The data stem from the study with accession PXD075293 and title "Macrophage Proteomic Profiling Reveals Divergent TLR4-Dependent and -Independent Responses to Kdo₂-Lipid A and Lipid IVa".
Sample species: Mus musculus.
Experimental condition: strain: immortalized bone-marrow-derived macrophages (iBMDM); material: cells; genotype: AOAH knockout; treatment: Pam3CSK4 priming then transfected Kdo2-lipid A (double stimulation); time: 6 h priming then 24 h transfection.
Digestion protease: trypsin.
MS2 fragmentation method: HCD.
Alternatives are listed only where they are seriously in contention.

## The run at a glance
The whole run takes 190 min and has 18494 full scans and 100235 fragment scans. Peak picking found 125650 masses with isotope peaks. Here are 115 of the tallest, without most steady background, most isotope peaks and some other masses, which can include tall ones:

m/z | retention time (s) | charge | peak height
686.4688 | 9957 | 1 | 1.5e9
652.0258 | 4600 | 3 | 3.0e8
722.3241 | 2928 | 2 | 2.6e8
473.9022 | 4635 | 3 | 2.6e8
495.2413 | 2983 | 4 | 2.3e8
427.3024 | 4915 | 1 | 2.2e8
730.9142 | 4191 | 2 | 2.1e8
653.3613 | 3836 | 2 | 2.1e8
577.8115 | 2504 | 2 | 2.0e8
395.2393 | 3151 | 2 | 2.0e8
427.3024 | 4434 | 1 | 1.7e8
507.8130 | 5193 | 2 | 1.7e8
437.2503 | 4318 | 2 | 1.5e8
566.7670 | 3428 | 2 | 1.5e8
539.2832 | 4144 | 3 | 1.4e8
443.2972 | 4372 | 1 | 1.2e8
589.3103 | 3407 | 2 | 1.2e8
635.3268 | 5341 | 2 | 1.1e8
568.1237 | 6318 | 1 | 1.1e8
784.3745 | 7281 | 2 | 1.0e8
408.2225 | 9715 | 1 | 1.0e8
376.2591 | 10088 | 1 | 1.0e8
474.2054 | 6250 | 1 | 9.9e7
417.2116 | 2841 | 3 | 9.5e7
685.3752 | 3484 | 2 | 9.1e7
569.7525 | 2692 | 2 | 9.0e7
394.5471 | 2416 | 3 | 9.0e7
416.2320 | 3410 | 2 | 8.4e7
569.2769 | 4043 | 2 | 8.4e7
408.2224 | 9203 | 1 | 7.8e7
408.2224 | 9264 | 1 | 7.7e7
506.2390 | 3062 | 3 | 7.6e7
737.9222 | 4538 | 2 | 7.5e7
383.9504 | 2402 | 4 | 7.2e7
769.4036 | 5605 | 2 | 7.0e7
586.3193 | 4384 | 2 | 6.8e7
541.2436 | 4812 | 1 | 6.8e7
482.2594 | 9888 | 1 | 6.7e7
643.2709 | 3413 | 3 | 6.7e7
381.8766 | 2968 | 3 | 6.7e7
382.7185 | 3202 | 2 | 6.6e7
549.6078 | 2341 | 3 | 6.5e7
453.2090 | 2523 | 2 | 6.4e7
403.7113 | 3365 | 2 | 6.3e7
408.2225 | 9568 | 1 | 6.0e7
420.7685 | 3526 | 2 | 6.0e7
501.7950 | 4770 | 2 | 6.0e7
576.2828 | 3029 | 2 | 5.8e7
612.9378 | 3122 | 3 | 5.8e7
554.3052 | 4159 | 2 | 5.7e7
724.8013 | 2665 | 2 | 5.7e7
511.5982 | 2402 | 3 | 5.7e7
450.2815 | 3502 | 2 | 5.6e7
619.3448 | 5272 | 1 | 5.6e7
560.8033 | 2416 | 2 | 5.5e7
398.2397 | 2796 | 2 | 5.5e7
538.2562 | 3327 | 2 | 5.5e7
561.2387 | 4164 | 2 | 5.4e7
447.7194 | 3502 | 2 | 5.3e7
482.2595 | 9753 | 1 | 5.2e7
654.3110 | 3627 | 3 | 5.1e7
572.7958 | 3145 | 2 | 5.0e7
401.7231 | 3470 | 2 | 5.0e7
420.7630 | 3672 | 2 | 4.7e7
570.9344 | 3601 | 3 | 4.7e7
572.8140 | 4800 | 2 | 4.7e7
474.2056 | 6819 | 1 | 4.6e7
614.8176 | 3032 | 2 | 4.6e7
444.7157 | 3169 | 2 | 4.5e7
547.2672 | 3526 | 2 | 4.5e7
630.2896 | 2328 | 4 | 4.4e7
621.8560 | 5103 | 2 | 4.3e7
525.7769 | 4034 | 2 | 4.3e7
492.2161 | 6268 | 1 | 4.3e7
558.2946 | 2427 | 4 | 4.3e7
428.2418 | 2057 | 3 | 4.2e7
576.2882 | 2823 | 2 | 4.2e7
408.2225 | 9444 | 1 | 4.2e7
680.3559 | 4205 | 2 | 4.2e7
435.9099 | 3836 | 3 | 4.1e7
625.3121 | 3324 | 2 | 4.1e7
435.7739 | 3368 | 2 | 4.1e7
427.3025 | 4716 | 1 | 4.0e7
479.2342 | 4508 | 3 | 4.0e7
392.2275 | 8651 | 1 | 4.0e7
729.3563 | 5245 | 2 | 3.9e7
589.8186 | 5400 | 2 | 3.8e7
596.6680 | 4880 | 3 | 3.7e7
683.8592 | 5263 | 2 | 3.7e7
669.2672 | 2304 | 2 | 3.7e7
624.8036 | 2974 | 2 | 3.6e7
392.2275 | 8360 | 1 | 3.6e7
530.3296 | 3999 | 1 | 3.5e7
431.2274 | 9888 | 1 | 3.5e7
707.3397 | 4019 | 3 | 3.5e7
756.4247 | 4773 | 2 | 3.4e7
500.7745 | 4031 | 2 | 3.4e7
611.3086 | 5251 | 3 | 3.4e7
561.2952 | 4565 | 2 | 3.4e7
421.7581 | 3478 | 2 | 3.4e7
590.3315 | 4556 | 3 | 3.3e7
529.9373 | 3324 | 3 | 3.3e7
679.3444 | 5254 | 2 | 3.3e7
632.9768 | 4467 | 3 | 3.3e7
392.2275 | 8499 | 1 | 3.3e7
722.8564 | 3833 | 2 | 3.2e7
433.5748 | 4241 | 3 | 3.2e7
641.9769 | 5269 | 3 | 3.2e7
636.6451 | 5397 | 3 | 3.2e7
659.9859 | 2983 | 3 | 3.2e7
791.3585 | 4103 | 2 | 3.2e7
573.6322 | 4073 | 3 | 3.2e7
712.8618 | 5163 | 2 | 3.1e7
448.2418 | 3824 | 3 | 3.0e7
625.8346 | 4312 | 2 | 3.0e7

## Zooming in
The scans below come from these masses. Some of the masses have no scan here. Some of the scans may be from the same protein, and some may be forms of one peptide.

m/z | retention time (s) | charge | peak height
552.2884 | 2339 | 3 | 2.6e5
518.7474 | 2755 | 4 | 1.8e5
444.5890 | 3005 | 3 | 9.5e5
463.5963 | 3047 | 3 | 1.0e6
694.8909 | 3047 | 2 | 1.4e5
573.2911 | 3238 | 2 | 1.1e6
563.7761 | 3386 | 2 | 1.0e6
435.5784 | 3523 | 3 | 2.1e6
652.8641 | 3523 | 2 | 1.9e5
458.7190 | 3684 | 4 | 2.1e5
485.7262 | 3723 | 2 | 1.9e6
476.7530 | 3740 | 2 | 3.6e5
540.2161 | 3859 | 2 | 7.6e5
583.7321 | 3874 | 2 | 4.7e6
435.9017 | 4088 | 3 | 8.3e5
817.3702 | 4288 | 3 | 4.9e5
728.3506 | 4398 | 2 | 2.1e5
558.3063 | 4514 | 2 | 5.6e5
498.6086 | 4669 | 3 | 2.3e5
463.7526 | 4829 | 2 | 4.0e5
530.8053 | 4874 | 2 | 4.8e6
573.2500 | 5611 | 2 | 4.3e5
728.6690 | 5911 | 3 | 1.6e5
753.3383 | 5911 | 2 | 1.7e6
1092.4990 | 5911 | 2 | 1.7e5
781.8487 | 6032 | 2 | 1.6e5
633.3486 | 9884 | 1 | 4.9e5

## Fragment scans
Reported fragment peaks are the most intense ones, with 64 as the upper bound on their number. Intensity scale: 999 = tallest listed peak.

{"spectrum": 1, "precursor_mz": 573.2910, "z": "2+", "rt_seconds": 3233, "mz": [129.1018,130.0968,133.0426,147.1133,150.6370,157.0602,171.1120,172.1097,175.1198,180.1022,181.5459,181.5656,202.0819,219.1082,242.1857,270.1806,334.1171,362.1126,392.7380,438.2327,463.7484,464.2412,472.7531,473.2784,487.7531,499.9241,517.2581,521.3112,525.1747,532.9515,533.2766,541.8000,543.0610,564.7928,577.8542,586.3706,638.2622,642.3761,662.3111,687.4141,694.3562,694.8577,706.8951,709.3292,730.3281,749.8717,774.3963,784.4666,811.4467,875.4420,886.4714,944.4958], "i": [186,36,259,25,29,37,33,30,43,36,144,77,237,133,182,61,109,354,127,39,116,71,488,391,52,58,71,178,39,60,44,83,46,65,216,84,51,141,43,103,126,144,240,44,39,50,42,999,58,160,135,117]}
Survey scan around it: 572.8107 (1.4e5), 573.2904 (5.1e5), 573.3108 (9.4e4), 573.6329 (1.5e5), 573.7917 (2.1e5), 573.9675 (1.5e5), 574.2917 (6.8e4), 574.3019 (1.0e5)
Assignments:
ion	m/z
y1	175.1198
y4	473.2784
y5	586.3706
y6	687.4141
y7	784.4666
y7++	392.7380
y8	944.4958
y8++	472.7531
b2	202.0819
b3	362.1126
y8-H2O++	463.7484
y8-NH3++	464.2412
a3	334.1171
internal IG	171.1120
imm C(cam)	133.0426
Assignment: SNC[Carbamidomethyl]PTIGQIR
Certainty: 99%
Also possible: -
Source protein: Cathepsin B (Ctsb, P10605)

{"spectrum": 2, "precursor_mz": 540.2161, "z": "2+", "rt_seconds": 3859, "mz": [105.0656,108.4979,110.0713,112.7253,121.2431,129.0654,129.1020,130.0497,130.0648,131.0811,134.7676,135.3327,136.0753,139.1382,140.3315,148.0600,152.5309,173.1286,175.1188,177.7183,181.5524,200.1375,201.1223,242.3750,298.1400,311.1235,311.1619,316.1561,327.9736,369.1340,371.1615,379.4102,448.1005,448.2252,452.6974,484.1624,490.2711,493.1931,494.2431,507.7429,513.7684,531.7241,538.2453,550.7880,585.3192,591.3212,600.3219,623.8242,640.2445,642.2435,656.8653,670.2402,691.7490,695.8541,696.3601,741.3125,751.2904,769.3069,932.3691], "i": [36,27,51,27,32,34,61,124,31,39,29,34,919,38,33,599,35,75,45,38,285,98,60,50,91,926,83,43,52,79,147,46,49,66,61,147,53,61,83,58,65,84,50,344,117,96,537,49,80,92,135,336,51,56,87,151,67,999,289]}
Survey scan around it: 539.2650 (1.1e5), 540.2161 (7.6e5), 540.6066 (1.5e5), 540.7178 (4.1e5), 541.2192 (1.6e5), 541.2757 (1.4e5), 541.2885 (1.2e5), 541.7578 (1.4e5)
Assignments:
ion	m/z
y1	148.0600
y2	311.1235
b3	369.1340
b4	484.1624
b5	670.2402
b6	769.3069
b7	932.3691
y1-H2O	130.0497
b6-H2O	751.2904
a5	642.2435
a6	741.3125
imm H	110.0713
imm Y	136.0753
Assignment: C[Carbamidomethyl]AHDWVYE
Certainty: 95%
Also possible: -
Source protein: Nucleoside diphosphate kinase B (Nme2, Q01768)

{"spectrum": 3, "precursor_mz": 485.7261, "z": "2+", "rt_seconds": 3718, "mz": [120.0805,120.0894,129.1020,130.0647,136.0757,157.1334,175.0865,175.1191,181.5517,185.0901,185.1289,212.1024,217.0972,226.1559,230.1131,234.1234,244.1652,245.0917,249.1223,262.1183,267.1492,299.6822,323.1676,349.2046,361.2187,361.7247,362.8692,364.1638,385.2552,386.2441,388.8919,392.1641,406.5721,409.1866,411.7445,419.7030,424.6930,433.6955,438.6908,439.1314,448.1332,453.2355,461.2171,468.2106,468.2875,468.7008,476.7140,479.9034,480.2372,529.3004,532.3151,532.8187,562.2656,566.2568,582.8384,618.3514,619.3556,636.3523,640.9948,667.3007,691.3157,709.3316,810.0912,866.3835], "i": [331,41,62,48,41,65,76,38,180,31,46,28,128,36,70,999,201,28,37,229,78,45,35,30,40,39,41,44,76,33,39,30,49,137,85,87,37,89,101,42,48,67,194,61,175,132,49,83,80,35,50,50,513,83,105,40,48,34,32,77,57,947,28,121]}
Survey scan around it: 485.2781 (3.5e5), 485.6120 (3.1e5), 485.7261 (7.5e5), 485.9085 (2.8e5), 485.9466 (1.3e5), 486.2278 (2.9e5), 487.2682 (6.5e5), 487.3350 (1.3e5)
Assignments:
ion	m/z
y2	244.1652
y4	461.2171
y5	562.2656
y6	709.3316
b2	262.1183
b3	409.1866
y1-H2O	129.1020
y2-H2O	226.1559
y6-H2O	691.3157
y7-H2O++	419.7030
b2-NH3	245.0917
b3-NH3	392.1641
a2	234.1234
internal FT	249.1223
imm F	120.0805
Assignment: NFFTGC[Carbamidomethyl]PK
Certainty: 95%
Also possible: -
Source protein: T-complex protein 1 subunit eta (Cct7, P80313)

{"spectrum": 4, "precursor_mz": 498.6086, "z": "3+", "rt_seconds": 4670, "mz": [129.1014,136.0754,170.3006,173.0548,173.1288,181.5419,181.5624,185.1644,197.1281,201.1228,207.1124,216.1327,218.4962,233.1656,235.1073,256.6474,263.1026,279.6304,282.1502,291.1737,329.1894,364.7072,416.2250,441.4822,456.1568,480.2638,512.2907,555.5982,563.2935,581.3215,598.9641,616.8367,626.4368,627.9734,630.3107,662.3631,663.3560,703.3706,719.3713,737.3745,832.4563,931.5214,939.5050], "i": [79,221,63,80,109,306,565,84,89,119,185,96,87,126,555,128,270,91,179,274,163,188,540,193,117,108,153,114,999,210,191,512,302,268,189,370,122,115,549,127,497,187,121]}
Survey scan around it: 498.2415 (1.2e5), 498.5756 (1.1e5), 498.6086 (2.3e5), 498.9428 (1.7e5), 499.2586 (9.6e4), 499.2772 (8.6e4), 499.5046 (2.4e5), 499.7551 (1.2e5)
Assignments:
ion	m/z
y3	329.1894
y4	416.2250
y5	563.2935
y5++	282.1502
y6	662.3631
b6	719.3713
b7	832.4563
b8	931.5214
imm Y	136.0754
Assignment: KEQLGYIVFSGPR
Certainty: 90%
Also possible: -
Source protein: Insulin-degrading enzyme (Ide, Q9JHR7)

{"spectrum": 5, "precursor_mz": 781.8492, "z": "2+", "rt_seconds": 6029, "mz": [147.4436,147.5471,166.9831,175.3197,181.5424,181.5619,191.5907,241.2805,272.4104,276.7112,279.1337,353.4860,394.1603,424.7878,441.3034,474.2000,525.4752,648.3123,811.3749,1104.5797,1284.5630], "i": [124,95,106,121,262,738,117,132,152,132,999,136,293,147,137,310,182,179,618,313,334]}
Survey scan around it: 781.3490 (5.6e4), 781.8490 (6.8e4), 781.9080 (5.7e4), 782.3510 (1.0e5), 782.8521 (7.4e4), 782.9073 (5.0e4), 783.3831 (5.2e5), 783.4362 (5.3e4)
Assignments:
ion	m/z
y2	279.1337
y3	394.1603
b6	648.3123
b7	811.3749
b11	1284.5630
internal PFND	474.2000
Assignment: DAGH[Carbamidomethyl]PLYPFNDPY
Certainty: 20%
Also possible: [Carbamidomethyl]-DAGHPLYPFNDPY (confidence 10%); D[Carbamidomethyl]AGHPLYPFNDPY (confidence 10%); another sequence or form (confidence 60%)
Source protein: Aldo-keto reductase family 1 member A1 (Akr1a1, Q9JII6), if the peptide is right

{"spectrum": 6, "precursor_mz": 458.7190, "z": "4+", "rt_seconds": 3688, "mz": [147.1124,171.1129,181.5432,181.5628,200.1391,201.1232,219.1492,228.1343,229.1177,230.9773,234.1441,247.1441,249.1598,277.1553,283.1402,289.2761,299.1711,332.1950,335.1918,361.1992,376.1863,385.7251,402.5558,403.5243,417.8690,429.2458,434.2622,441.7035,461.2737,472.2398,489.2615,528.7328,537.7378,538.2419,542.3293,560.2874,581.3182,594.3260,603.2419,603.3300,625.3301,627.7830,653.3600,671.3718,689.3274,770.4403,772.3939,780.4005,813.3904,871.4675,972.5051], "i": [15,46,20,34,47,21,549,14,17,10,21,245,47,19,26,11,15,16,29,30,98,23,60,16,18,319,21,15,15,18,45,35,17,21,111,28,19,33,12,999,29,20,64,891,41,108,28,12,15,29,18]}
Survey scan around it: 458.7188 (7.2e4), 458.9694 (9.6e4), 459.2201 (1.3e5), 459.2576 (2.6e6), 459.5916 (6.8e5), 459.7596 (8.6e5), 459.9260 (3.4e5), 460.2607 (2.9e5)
Assignments:
ion	m/z
y2	361.1992
y3	489.2615
y4	560.2874
y7	871.4675
b8++	537.7378
b8-H2O++	528.7328
b10-H2O++	627.7830
b8++ iso1	538.2419
Assignment: EFM[Oxidation]DRHEIPTAQWR
Certainty: 90%
Also possible: -
Source protein: Trifunctional purine biosynthetic protein adenosine-3 (Gart, Q64737)

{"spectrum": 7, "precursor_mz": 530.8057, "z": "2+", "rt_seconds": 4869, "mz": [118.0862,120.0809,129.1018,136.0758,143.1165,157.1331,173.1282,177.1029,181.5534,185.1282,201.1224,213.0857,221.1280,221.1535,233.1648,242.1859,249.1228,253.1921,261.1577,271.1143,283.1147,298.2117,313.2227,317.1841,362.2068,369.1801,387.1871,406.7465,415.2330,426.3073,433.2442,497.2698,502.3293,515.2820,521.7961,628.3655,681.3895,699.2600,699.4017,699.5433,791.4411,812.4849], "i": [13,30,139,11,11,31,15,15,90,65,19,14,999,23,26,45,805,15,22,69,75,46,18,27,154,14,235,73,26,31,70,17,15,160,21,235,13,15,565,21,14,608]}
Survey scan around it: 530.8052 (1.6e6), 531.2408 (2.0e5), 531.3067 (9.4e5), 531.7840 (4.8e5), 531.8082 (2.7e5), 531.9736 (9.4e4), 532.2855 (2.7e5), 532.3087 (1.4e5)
Assignments:
ion	m/z
y1	118.0862
y4	387.1871
y5	515.2820
y6	628.3655
y7	699.4017
y8	812.4849
y8++	406.7465
b2	249.1228
b3	362.2068
b4	433.2442
y4-H2O	369.1801
y5-H2O	497.2698
y7-H2O	681.3895
b4-H2O	415.2330
a2	221.1280
prec-H2O++	521.7961
internal IA-CO	157.1331
internal IA	185.1282
internal PD	213.0857
internal FI-CO	233.1648
internal IK	242.1859
internal FI	261.1577
internal IAI	298.2117
internal AIK	313.2227
internal IAIK	426.3073
imm F	120.0809
Assignment: TFIAIKPDGV
Certainty: 99%
Also possible: -
Source protein: Nucleoside diphosphate kinase B (Nme2, Q01768) (or a close relative)

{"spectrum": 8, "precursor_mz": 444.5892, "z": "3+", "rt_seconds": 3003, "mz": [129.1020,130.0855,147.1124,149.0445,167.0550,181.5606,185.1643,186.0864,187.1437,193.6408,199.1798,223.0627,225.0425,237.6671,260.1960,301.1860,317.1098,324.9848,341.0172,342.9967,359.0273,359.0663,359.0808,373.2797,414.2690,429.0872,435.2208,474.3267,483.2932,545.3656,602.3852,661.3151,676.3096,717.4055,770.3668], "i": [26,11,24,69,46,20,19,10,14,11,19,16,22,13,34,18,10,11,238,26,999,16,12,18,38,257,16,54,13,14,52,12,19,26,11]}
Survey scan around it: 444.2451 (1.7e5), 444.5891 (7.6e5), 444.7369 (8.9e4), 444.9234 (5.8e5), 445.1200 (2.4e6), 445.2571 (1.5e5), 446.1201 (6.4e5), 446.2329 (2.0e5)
Assignments:
ion	m/z
y1	147.1124
y2	260.1960
y3	373.2797
y3++	187.1437
y4	474.3267
y4++	237.6671
y5	545.3656
y6	602.3852
y7	717.4055
b3	301.1860
b4	414.2690
y1-H2O	129.1020
y1-NH3	130.0855
b5-H2O	483.2932
b8-NH3	770.3668
Assignment: KATISNDGATILK
Certainty: 99%
Also possible: -
Source protein: T-complex protein 1 subunit eta (Cct7, P80313)

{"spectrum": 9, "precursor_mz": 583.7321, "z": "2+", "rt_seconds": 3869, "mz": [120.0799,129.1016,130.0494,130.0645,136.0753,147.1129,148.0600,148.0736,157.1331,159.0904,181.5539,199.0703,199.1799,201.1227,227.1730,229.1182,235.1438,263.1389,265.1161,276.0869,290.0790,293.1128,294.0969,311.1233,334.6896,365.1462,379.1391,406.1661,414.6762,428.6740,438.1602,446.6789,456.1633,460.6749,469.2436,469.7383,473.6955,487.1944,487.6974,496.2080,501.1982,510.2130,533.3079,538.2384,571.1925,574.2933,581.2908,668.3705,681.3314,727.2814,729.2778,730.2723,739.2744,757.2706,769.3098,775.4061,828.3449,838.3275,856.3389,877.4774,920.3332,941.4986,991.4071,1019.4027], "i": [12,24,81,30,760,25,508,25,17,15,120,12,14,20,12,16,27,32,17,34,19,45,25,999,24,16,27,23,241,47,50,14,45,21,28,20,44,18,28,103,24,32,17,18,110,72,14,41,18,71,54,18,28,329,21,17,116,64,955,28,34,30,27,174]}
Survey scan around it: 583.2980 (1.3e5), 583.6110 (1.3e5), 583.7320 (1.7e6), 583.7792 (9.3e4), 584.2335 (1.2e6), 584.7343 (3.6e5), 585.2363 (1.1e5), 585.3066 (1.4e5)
Against scan 2, the neutral mass is about 87.03 Da heavier. Shared peaks include scan 2's y1 and y2. Moved by the same mass: scan 2's b3 to 456.1633 (b4 here), b4 to 571.1925 (b5 here), b5 to 757.2706 (b6 here), b6 to 856.3389 (b7 here), b7 to 1019.4027 (b8 here).
Assignments:
ion	m/z
y1	148.0600
y2	311.1233
b4	456.1633
b5	571.1925
b6	757.2706
b6++	379.1391
b7	856.3389
b7++	428.6740
b8	1019.4027
y1-H2O	130.0494
y2-H2O	293.1128
b7-H2O	838.3275
b8-H2O++	501.1982
a6	729.2778
a7	828.3449
a8	991.4071
internal VY-CO	235.1438
internal VY	263.1389
internal HDWV	538.2384
imm Y	136.0753
imm W	159.0904
Assignment: SC[Carbamidomethyl]AHDWVYE
Certainty: 98%
Also possible: -
Source protein: Nucleoside diphosphate kinase B (Nme2, Q01768)

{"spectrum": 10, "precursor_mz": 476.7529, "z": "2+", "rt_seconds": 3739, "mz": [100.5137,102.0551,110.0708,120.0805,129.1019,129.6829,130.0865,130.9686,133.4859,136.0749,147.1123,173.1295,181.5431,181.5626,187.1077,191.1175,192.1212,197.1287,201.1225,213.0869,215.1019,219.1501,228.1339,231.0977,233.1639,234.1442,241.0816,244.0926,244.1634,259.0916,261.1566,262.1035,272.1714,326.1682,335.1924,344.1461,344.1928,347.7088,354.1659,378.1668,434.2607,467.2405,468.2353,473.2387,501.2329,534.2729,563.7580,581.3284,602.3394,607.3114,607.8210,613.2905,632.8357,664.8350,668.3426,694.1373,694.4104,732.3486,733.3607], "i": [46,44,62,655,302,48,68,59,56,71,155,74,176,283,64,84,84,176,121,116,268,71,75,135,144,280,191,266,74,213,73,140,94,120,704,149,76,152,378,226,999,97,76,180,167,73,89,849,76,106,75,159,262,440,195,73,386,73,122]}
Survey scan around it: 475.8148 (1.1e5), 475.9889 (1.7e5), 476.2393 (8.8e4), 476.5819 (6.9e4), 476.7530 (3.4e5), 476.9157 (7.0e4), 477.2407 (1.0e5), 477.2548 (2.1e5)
Assignments:
ion	m/z
y1	147.1123
y2	234.1442
y3	335.1924
y4	434.2607
y5	581.3284
y6	694.4104
y6++	347.7088
b2	259.0916
y1-H2O	129.1019
y1-NH3	130.0865
b2-H2O	241.0816
b3-H2O	354.1659
b4-H2O	501.2329
a1	102.0551
a2	231.0977
prec-NH3++	468.2353
internal VT-CO	173.1295
internal VT	201.1225
internal LF-CO	233.1639
internal LF	261.1566
imm F	120.0805
Assignment: EELFVTSK
Certainty: 99%
Also possible: -
Source protein: Aldo-keto reductase family 1 member A1 (Akr1a1, Q9JII6)

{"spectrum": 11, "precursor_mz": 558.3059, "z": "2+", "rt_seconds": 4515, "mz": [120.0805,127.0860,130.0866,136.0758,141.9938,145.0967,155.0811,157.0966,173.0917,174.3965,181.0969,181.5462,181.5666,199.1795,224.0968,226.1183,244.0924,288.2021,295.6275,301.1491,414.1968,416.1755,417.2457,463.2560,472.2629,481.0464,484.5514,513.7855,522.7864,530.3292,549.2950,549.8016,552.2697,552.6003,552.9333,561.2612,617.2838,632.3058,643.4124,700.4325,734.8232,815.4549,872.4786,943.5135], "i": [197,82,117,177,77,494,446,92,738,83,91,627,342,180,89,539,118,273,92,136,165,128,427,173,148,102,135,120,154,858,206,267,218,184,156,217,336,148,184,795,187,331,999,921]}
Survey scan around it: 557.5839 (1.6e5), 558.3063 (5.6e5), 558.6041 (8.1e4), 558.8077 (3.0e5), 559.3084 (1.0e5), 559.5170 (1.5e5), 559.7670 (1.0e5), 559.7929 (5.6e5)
Assignments:
ion	m/z
y2	288.2021
y3	417.2457
y4	530.3292
y5	643.4124
y6	700.4325
y7	815.4549
y8	872.4786
y9	943.5135
y9++	472.2629
y10++	522.7864
b2	173.0917
b4	301.1491
b5	416.1755
y9-H2O++	463.2560
y10-H2O++	513.7855
b2-H2O	155.0811
b3-H2O	226.1183
a2	145.0967
prec-H2O++	549.2950
internal AGD	244.0924
prec-H2O++ iso1	549.8016
Assignment: ATAGDGLIELR
Certainty: 99%
Also possible: -
Source protein: Prohibitin 1 (Phb1, P67778)

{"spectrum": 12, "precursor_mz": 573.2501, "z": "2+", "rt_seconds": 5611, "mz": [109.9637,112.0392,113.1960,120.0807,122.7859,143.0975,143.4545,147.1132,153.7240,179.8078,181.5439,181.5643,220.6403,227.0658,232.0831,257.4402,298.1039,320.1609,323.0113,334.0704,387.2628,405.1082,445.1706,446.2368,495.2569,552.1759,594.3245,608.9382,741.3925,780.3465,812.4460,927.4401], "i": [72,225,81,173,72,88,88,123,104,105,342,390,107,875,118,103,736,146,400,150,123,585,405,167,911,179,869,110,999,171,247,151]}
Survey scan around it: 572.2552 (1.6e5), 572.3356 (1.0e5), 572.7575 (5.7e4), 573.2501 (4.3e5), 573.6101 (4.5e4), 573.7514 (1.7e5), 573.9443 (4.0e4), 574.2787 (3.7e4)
Assignments: -
Assignment: no reliable match

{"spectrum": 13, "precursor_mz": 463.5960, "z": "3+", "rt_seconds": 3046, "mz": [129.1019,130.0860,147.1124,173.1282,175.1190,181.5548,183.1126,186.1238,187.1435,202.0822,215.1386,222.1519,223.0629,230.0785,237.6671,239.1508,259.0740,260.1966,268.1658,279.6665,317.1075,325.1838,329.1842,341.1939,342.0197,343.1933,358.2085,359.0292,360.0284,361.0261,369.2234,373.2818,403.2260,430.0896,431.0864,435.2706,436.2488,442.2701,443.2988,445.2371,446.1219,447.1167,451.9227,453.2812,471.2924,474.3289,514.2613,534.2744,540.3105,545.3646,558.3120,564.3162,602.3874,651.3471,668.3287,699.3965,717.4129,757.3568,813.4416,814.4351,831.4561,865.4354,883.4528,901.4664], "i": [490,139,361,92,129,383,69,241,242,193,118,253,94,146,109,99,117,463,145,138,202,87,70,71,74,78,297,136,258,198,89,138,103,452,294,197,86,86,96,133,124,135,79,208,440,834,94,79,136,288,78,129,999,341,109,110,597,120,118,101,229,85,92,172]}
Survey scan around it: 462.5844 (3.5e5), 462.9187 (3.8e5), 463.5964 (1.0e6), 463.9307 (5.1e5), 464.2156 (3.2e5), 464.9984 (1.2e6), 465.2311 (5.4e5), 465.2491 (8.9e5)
Compared with scan 8, the neutral mass is about 57.02 Da heavier. Shared peaks include scan 8's y2, y3, y3++, y4, y4++, y5, y6 and y7. Shifted by that mass: scan 8's b3 to 358.2085 (b4 here), b4 to 471.2924 (b5 here).
Assignments:
ion	m/z
y1	147.1124
y2	260.1966
y3	373.2818
y3++	187.1435
y4	474.3289
y4++	237.6671
y5	545.3646
y6	602.3874
y7	717.4129
y8	831.4561
b2	186.1238
b4	358.2085
b5	471.2924
b6++	279.6665
y1-H2O	129.1019
y1-NH3	130.0860
y7-H2O	699.3965
y8-H2O	813.4416
y8-NH3	814.4351
y9-NH3	901.4664
b3-H2O	239.1508
b5-H2O	453.2812
b6-H2O	540.3105
a5	443.2988
internal SN	202.0822
internal TI	215.1386
internal ND	230.0785
internal SND	317.1075
Assignment: GKATISNDGATILK
Certainty: 99%
Also possible: -
Source protein: T-complex protein 1 subunit eta (Cct7, P80313)

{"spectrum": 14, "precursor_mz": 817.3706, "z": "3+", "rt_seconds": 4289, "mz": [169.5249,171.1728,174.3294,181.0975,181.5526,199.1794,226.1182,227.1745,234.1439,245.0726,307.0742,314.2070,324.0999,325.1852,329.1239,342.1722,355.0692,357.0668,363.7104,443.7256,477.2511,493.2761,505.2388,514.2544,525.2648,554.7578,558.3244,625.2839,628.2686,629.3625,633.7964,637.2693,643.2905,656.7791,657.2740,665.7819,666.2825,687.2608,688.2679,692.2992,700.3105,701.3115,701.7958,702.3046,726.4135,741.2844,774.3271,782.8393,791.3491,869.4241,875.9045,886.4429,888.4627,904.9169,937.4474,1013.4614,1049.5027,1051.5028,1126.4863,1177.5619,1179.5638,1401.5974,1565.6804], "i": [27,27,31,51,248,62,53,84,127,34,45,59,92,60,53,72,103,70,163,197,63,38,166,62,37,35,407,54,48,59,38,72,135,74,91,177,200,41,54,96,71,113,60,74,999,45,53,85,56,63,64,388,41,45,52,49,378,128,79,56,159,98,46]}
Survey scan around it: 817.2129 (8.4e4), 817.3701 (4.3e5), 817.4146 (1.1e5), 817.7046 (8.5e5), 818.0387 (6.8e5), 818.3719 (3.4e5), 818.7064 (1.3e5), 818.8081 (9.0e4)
Assignments:
ion	m/z
y2	234.1439
y5	558.3244
y6	629.3625
y7	726.4135
y7++	363.7104
y8	886.4429
y8++	443.7256
y9	1049.5027
y9++	525.2648
y11	1177.5619
y17++	875.9045
b2	227.1745
b5	514.2544
b6	643.2905
b7	700.3105
b12	1126.4863
b15	1401.5974
y8-NH3	869.4241
b6-H2O	625.2839
a2	199.1794
a3	314.2070
internal PQ	226.1182
internal YC[Carbamidomethyl]	324.0999
internal PQV	325.1852
internal PAPQV	493.2761
Assignment: LLDGDEGPNTGGM[Oxidation]GAYC[Carbamidomethyl]PAPQVSK
Certainty: 99%
Also possible: -
Source protein: Trifunctional purine biosynthetic protein adenosine-3 (Gart, Q64737)

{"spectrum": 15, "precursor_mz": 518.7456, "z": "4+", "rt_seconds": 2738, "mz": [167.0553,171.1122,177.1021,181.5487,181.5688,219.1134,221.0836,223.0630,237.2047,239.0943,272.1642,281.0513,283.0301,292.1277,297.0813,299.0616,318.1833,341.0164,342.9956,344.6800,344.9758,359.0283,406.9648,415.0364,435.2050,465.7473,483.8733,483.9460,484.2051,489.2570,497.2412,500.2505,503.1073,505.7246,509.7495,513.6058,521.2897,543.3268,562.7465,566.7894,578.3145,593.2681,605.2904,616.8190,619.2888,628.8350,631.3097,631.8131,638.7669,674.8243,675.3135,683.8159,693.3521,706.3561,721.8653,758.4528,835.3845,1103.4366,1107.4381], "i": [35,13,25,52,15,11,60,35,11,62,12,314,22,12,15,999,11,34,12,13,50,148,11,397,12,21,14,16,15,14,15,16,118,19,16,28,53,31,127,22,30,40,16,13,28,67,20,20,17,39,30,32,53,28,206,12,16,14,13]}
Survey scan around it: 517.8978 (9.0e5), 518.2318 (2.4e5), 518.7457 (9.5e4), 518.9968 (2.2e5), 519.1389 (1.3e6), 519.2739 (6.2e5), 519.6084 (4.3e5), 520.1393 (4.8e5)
Assignments:
ion	m/z
y4	435.2050
y6	593.2681
y7	706.3561
y8	835.3845
b9++	505.7246
b10++	562.7465
b11++	619.2888
b12++	683.8159
y7-H2O++	344.6800
y9-H2O++	465.7473
b10-NH3	1107.4381
Assignment: TGVH[Carbamidomethyl]HYSGNNIELGTAC[Carbamidomethyl]GK
Certainty: 15%
Also possible: TGVHH[Carbamidomethyl]YSGNNIELGTAC[Carbamidomethyl]GK (confidence 10%); [Carbamidomethyl]-TGVHHYSGNNIELGTAC[Carbamidomethyl]GK (confidence 10%); another sequence or form (confidence 65%)
Source protein: Large ribosomal subunit protein eL30 (Rpl30, P62889), if the peptide is right

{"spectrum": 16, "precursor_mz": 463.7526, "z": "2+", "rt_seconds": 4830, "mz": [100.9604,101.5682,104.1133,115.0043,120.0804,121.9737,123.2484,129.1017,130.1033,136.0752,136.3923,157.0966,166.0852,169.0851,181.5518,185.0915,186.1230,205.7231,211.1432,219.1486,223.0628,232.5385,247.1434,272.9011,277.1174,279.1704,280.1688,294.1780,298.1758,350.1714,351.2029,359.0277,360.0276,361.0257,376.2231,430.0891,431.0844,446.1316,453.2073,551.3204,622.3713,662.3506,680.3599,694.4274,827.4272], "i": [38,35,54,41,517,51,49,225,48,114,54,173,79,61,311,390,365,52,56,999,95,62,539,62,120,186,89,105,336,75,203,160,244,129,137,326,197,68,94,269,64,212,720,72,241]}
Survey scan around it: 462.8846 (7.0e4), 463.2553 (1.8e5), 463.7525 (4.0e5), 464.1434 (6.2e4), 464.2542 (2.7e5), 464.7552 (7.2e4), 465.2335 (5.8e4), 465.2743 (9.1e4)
Assignments:
ion	m/z
y1	166.0852
y2	294.1780
y3	351.2029
y5	551.3204
y6	680.3599
y7	827.4272
b2	247.1434
y6-H2O	662.3506
a2	219.1486
internal GK	186.1230
internal FE	277.1174
imm F	120.0804
Assignment: VFESIGKF
Certainty: 99%
Also possible: -
Source protein: Prohibitin 1 (Phb1, P67778)

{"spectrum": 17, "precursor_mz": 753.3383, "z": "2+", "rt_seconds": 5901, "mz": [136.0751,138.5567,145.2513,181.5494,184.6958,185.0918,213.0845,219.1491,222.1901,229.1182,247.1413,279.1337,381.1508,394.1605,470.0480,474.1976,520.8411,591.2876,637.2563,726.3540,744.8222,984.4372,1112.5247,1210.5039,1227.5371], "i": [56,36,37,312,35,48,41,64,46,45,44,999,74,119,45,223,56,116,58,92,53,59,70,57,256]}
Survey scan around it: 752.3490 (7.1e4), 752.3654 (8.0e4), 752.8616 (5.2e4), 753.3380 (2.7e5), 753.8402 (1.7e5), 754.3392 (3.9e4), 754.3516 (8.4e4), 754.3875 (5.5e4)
Assignments:
ion	m/z
y2	279.1337
y3	394.1605
b4	381.1508
b6	591.2876
b10	1112.5247
b11	1227.5371
y5-H2O	637.2563
b11-NH3	1210.5039
prec-NH3++	744.8222
internal DP-CO	185.0918
internal DP	213.0845
internal PFND	474.1976
imm Y	136.0751
Assignment: DAGHPLYPFNDPY
Certainty: 90%
Also possible: -
Source protein: Aldo-keto reductase family 1 member A1 (Akr1a1, Q9JII6)

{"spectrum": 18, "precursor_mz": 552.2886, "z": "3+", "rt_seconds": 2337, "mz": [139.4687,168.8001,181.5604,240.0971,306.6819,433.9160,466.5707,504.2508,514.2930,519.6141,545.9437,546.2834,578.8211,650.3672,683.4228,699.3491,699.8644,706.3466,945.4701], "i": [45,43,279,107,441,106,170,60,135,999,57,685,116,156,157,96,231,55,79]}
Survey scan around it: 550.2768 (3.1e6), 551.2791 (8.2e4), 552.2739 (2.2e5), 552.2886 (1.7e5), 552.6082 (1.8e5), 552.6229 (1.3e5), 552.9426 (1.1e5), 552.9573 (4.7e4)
Assignments:
ion	m/z
y6	683.4228
y9++	514.2930
y10++	578.8211
y12++	699.8644
b2-NH3	240.0971
prec-H2O+++	546.2834
Assignment: QQNQESEKPLQVAR
Certainty: 90%
Also possible: -
Source protein: Myeloid differentiation primary response protein MyD88 (Myd88, P22366)

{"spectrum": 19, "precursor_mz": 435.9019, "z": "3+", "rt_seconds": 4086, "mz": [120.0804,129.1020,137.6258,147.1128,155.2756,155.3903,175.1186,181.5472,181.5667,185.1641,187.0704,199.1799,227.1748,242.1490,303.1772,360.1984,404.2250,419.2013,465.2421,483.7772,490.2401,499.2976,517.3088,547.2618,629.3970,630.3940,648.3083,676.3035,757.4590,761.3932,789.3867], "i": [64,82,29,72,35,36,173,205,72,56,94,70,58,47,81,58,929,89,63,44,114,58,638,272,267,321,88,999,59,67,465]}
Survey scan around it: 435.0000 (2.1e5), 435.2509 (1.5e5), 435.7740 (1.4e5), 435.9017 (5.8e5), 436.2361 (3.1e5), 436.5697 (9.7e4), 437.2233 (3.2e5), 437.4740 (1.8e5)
Assignments:
ion	m/z
y1	175.1186
y2	303.1772
y3	404.2250
y4	517.3088
y5	630.3940
b3	419.2013
b4	490.2401
b5	547.2618
b6	676.3035
b7	789.3867
y4-H2O	499.2976
a6	648.3083
a7	761.3932
internal DA	187.0704
internal LI-CO	199.1799
internal LI	227.1748
imm F	120.0804
Assignment: RFDAGELITQR
Certainty: 99%
Also possible: -
Source protein: Prohibitin 1 (Phb1, P67778)

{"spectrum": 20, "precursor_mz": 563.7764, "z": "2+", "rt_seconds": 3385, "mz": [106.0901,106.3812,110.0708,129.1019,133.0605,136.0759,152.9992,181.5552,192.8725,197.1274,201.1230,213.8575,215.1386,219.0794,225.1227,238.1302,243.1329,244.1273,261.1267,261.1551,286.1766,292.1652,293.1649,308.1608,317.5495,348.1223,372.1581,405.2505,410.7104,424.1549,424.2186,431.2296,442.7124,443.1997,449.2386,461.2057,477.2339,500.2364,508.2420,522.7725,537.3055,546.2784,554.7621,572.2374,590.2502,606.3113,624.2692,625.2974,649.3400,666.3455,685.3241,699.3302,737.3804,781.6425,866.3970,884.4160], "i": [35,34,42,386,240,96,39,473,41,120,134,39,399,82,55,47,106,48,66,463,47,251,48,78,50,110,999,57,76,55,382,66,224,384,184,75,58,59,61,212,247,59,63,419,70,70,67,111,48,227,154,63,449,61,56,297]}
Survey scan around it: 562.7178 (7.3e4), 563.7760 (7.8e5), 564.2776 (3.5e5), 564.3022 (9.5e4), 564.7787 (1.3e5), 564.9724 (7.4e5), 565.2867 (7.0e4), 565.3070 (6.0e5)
Assignments:
ion	m/z
y1	133.0605
y2	261.1551
y3	424.2186
y4	537.3055
y5	666.3455
y6	737.3804
y7	884.4160
y7++	442.7124
b2	243.1329
b4	461.2057
b5	590.2502
b7	866.3970
y2-NH3	244.1273
y7-CH4SO++	410.7104
b2-H2O	225.1227
b3-H2O	372.1581
b4-H2O	443.1997
b5-H2O	572.2374
b6-H2O	685.3241
a2	215.1386
internal M[Oxidation]A	219.0794
internal IM[Oxidation]	261.1267
internal YK	292.1652
internal M[Oxidation]AE	348.1223
internal IYK	405.2505
internal AEIY	477.2339
imm Y	136.0759
Assignment: EIM[Oxidation]AEIYKN
Certainty: 99%
Also possible: -
Source protein: Cathepsin B (Ctsb, P10605)

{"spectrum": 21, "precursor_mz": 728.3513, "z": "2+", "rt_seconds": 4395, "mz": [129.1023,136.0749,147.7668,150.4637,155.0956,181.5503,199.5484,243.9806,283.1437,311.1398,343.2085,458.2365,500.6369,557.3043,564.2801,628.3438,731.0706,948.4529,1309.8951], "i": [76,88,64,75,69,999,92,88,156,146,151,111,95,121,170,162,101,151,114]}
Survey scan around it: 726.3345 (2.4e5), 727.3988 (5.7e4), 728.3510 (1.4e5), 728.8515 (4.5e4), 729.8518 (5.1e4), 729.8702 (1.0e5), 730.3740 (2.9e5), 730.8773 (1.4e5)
Assignments:
ion	m/z
y3	343.2085
y4	458.2365
y5	557.3043
y6	628.3438
b2	311.1398
y10-H2O++	564.2801
a2	283.1437
imm Y	136.0749
Assignment: FYQEM[Oxidation]LAVDAPR
Certainty: 90%
Also possible: -
Source protein: Insulin-degrading enzyme (Ide, Q9JHR7)

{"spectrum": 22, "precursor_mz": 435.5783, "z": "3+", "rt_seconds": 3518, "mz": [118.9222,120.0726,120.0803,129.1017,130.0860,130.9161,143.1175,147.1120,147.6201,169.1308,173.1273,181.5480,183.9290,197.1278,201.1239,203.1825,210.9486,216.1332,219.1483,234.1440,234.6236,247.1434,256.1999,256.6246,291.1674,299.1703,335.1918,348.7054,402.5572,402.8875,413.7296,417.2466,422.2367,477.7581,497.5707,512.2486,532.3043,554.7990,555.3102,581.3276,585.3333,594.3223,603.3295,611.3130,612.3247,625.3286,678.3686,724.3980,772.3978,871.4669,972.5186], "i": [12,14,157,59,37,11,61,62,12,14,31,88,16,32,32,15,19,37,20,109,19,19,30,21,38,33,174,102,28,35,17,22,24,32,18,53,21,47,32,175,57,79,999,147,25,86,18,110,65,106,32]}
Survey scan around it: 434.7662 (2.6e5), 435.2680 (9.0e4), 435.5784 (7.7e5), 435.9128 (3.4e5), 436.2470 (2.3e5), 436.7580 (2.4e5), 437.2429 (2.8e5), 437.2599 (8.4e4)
Compared with scan 10, the neutral mass is about 352.22 Da heavier. Shared peaks include scan 10's y1, y2, y3 and y5. Moved by the same mass: scan 10's b2 to 611.3130 (b5 here).
Assignments:
ion	m/z
y1	147.1120
y2	234.1440
y3	335.1918
y5	581.3276
y5++	291.1674
y9++	554.7990
y10++	603.3295
y10+++	402.5572
b2	197.1278
b5	611.3130
b6	724.3980
b7	871.4669
y1-H2O	129.1017
y1-NH3	130.0860
y2-H2O	216.1332
y10-H2O++	594.3223
a2	169.1308
internal VT-CO	173.1273
internal VT	201.1239
internal FV-CO	219.1483
internal FV	247.1434
internal PREE	512.2486
internal PREEL	625.3286
internal PREELF	772.3978
imm F	120.0803
y10+++ iso1	402.8875
Assignment: VPREELFVTSK
Certainty: 99%
Also possible: -
Source protein: Aldo-keto reductase family 1 member A1 (Akr1a1, Q9JII6)

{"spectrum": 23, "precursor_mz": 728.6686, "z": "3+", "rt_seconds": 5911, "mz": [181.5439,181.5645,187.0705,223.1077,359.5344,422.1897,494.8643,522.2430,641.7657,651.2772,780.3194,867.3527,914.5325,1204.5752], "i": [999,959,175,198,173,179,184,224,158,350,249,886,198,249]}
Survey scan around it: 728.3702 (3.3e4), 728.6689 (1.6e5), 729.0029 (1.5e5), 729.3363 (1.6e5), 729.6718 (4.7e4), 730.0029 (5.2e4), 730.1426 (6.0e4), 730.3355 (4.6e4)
Assignments:
ion	m/z
y5	651.2772
y6	780.3194
y7	867.3527
b10	1204.5752
Assignment: VFSWLQQEGELSEEEM[Oxidation]AR
Certainty: 90%
Also possible: -
Source protein: Trifunctional purine biosynthetic protein adenosine-3 (Gart, Q64737)

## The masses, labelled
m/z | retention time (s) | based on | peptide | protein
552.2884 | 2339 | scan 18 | QQNQESEKPLQVAR | Myd88
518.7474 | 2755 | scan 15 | TGVH[Carbamidomethyl]HYSGNNIELGTAC[Carbamidomethyl]GK (only a guess) | Rpl30, if the peptide is right
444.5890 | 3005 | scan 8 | KATISNDGATILK | Cct7
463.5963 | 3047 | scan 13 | GKATISNDGATILK | Cct7
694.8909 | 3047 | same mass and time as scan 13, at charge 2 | GKATISNDGATILK | Cct7
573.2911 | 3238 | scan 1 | SNC[Carbamidomethyl]PTIGQIR | Ctsb
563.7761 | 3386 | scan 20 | EIM[Oxidation]AEIYKN | Ctsb
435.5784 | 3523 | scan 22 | VPREELFVTSK | Akr1a1
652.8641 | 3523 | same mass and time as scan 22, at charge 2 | VPREELFVTSK | Akr1a1
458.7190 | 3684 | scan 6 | EFM[Oxidation]DRHEIPTAQWR | Gart
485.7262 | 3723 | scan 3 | NFFTGC[Carbamidomethyl]PK | Cct7
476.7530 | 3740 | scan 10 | EELFVTSK | Akr1a1
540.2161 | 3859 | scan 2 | C[Carbamidomethyl]AHDWVYE | Nme2
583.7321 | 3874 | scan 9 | SC[Carbamidomethyl]AHDWVYE | Nme2
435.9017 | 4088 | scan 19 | RFDAGELITQR | Phb1
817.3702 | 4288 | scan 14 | LLDGDEGPNTGGM[Oxidation]GAYC[Carbamidomethyl]PAPQVSK | Gart
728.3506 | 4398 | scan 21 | FYQEM[Oxidation]LAVDAPR | Ide
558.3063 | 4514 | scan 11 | ATAGDGLIELR | Phb1
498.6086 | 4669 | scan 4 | KEQLGYIVFSGPR | Ide
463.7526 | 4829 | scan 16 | VFESIGKF | Phb1
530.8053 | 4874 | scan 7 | TFIAIKPDGV | Nme2 (or a close relative)
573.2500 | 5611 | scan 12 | unknown | -
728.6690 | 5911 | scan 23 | VFSWLQQEGELSEEEM[Oxidation]AR | Gart
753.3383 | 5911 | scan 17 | DAGHPLYPFNDPY | Akr1a1
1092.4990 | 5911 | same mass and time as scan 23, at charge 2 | VFSWLQQEGELSEEEM[Oxidation]AR | Gart
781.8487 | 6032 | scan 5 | DAGH[Carbamidomethyl]PLYPFNDPY (only a guess) | Akr1a1, if the peptide is right
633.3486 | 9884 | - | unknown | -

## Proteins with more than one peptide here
- Scans 1 and 20: 2 peptides of Cathepsin B (Ctsb, P10605). These scans cover residues 91-100 and 238-246 of its 339 residues.
- Scans 2, 7 and 9: 3 peptides of Nucleoside diphosphate kinase B (Nme2, Q01768). These scans cover residues 7-16 and 144-152 of its 152 residues. 1 of the peptides could also come from a close relative.
- Scans 3, 8 and 13: 3 peptides of T-complex protein 1 subunit eta (Cct7, P80313). These scans cover residues 54-67 and 359-366 of its 544 residues.
- Scans 4 and 21: 2 peptides of Insulin-degrading enzyme (Ide, Q9JHR7). These scans cover residues 826-838 and 939-950 of its 1019 residues.
- Scans 6, 14 and 23: 3 peptides of Trifunctional purine biosynthetic protein adenosine-3 (Gart, Q64737). These scans cover residues 112-125, 221-244 and 712-729 of its 1010 residues.
- Scans 10, 17 and 22: 3 peptides of Aldo-keto reductase family 1 member A1 (Akr1a1, Q9JII6). These scans cover residues 70-80 and 313-325 of its 325 residues. Scan 5 may belong here too.
- Scans 11, 16 and 19: 3 peptides of Prohibitin 1 (Phb1, P67778). These scans cover residues 5-12, 133-143 and 229-239 of its 272 residues.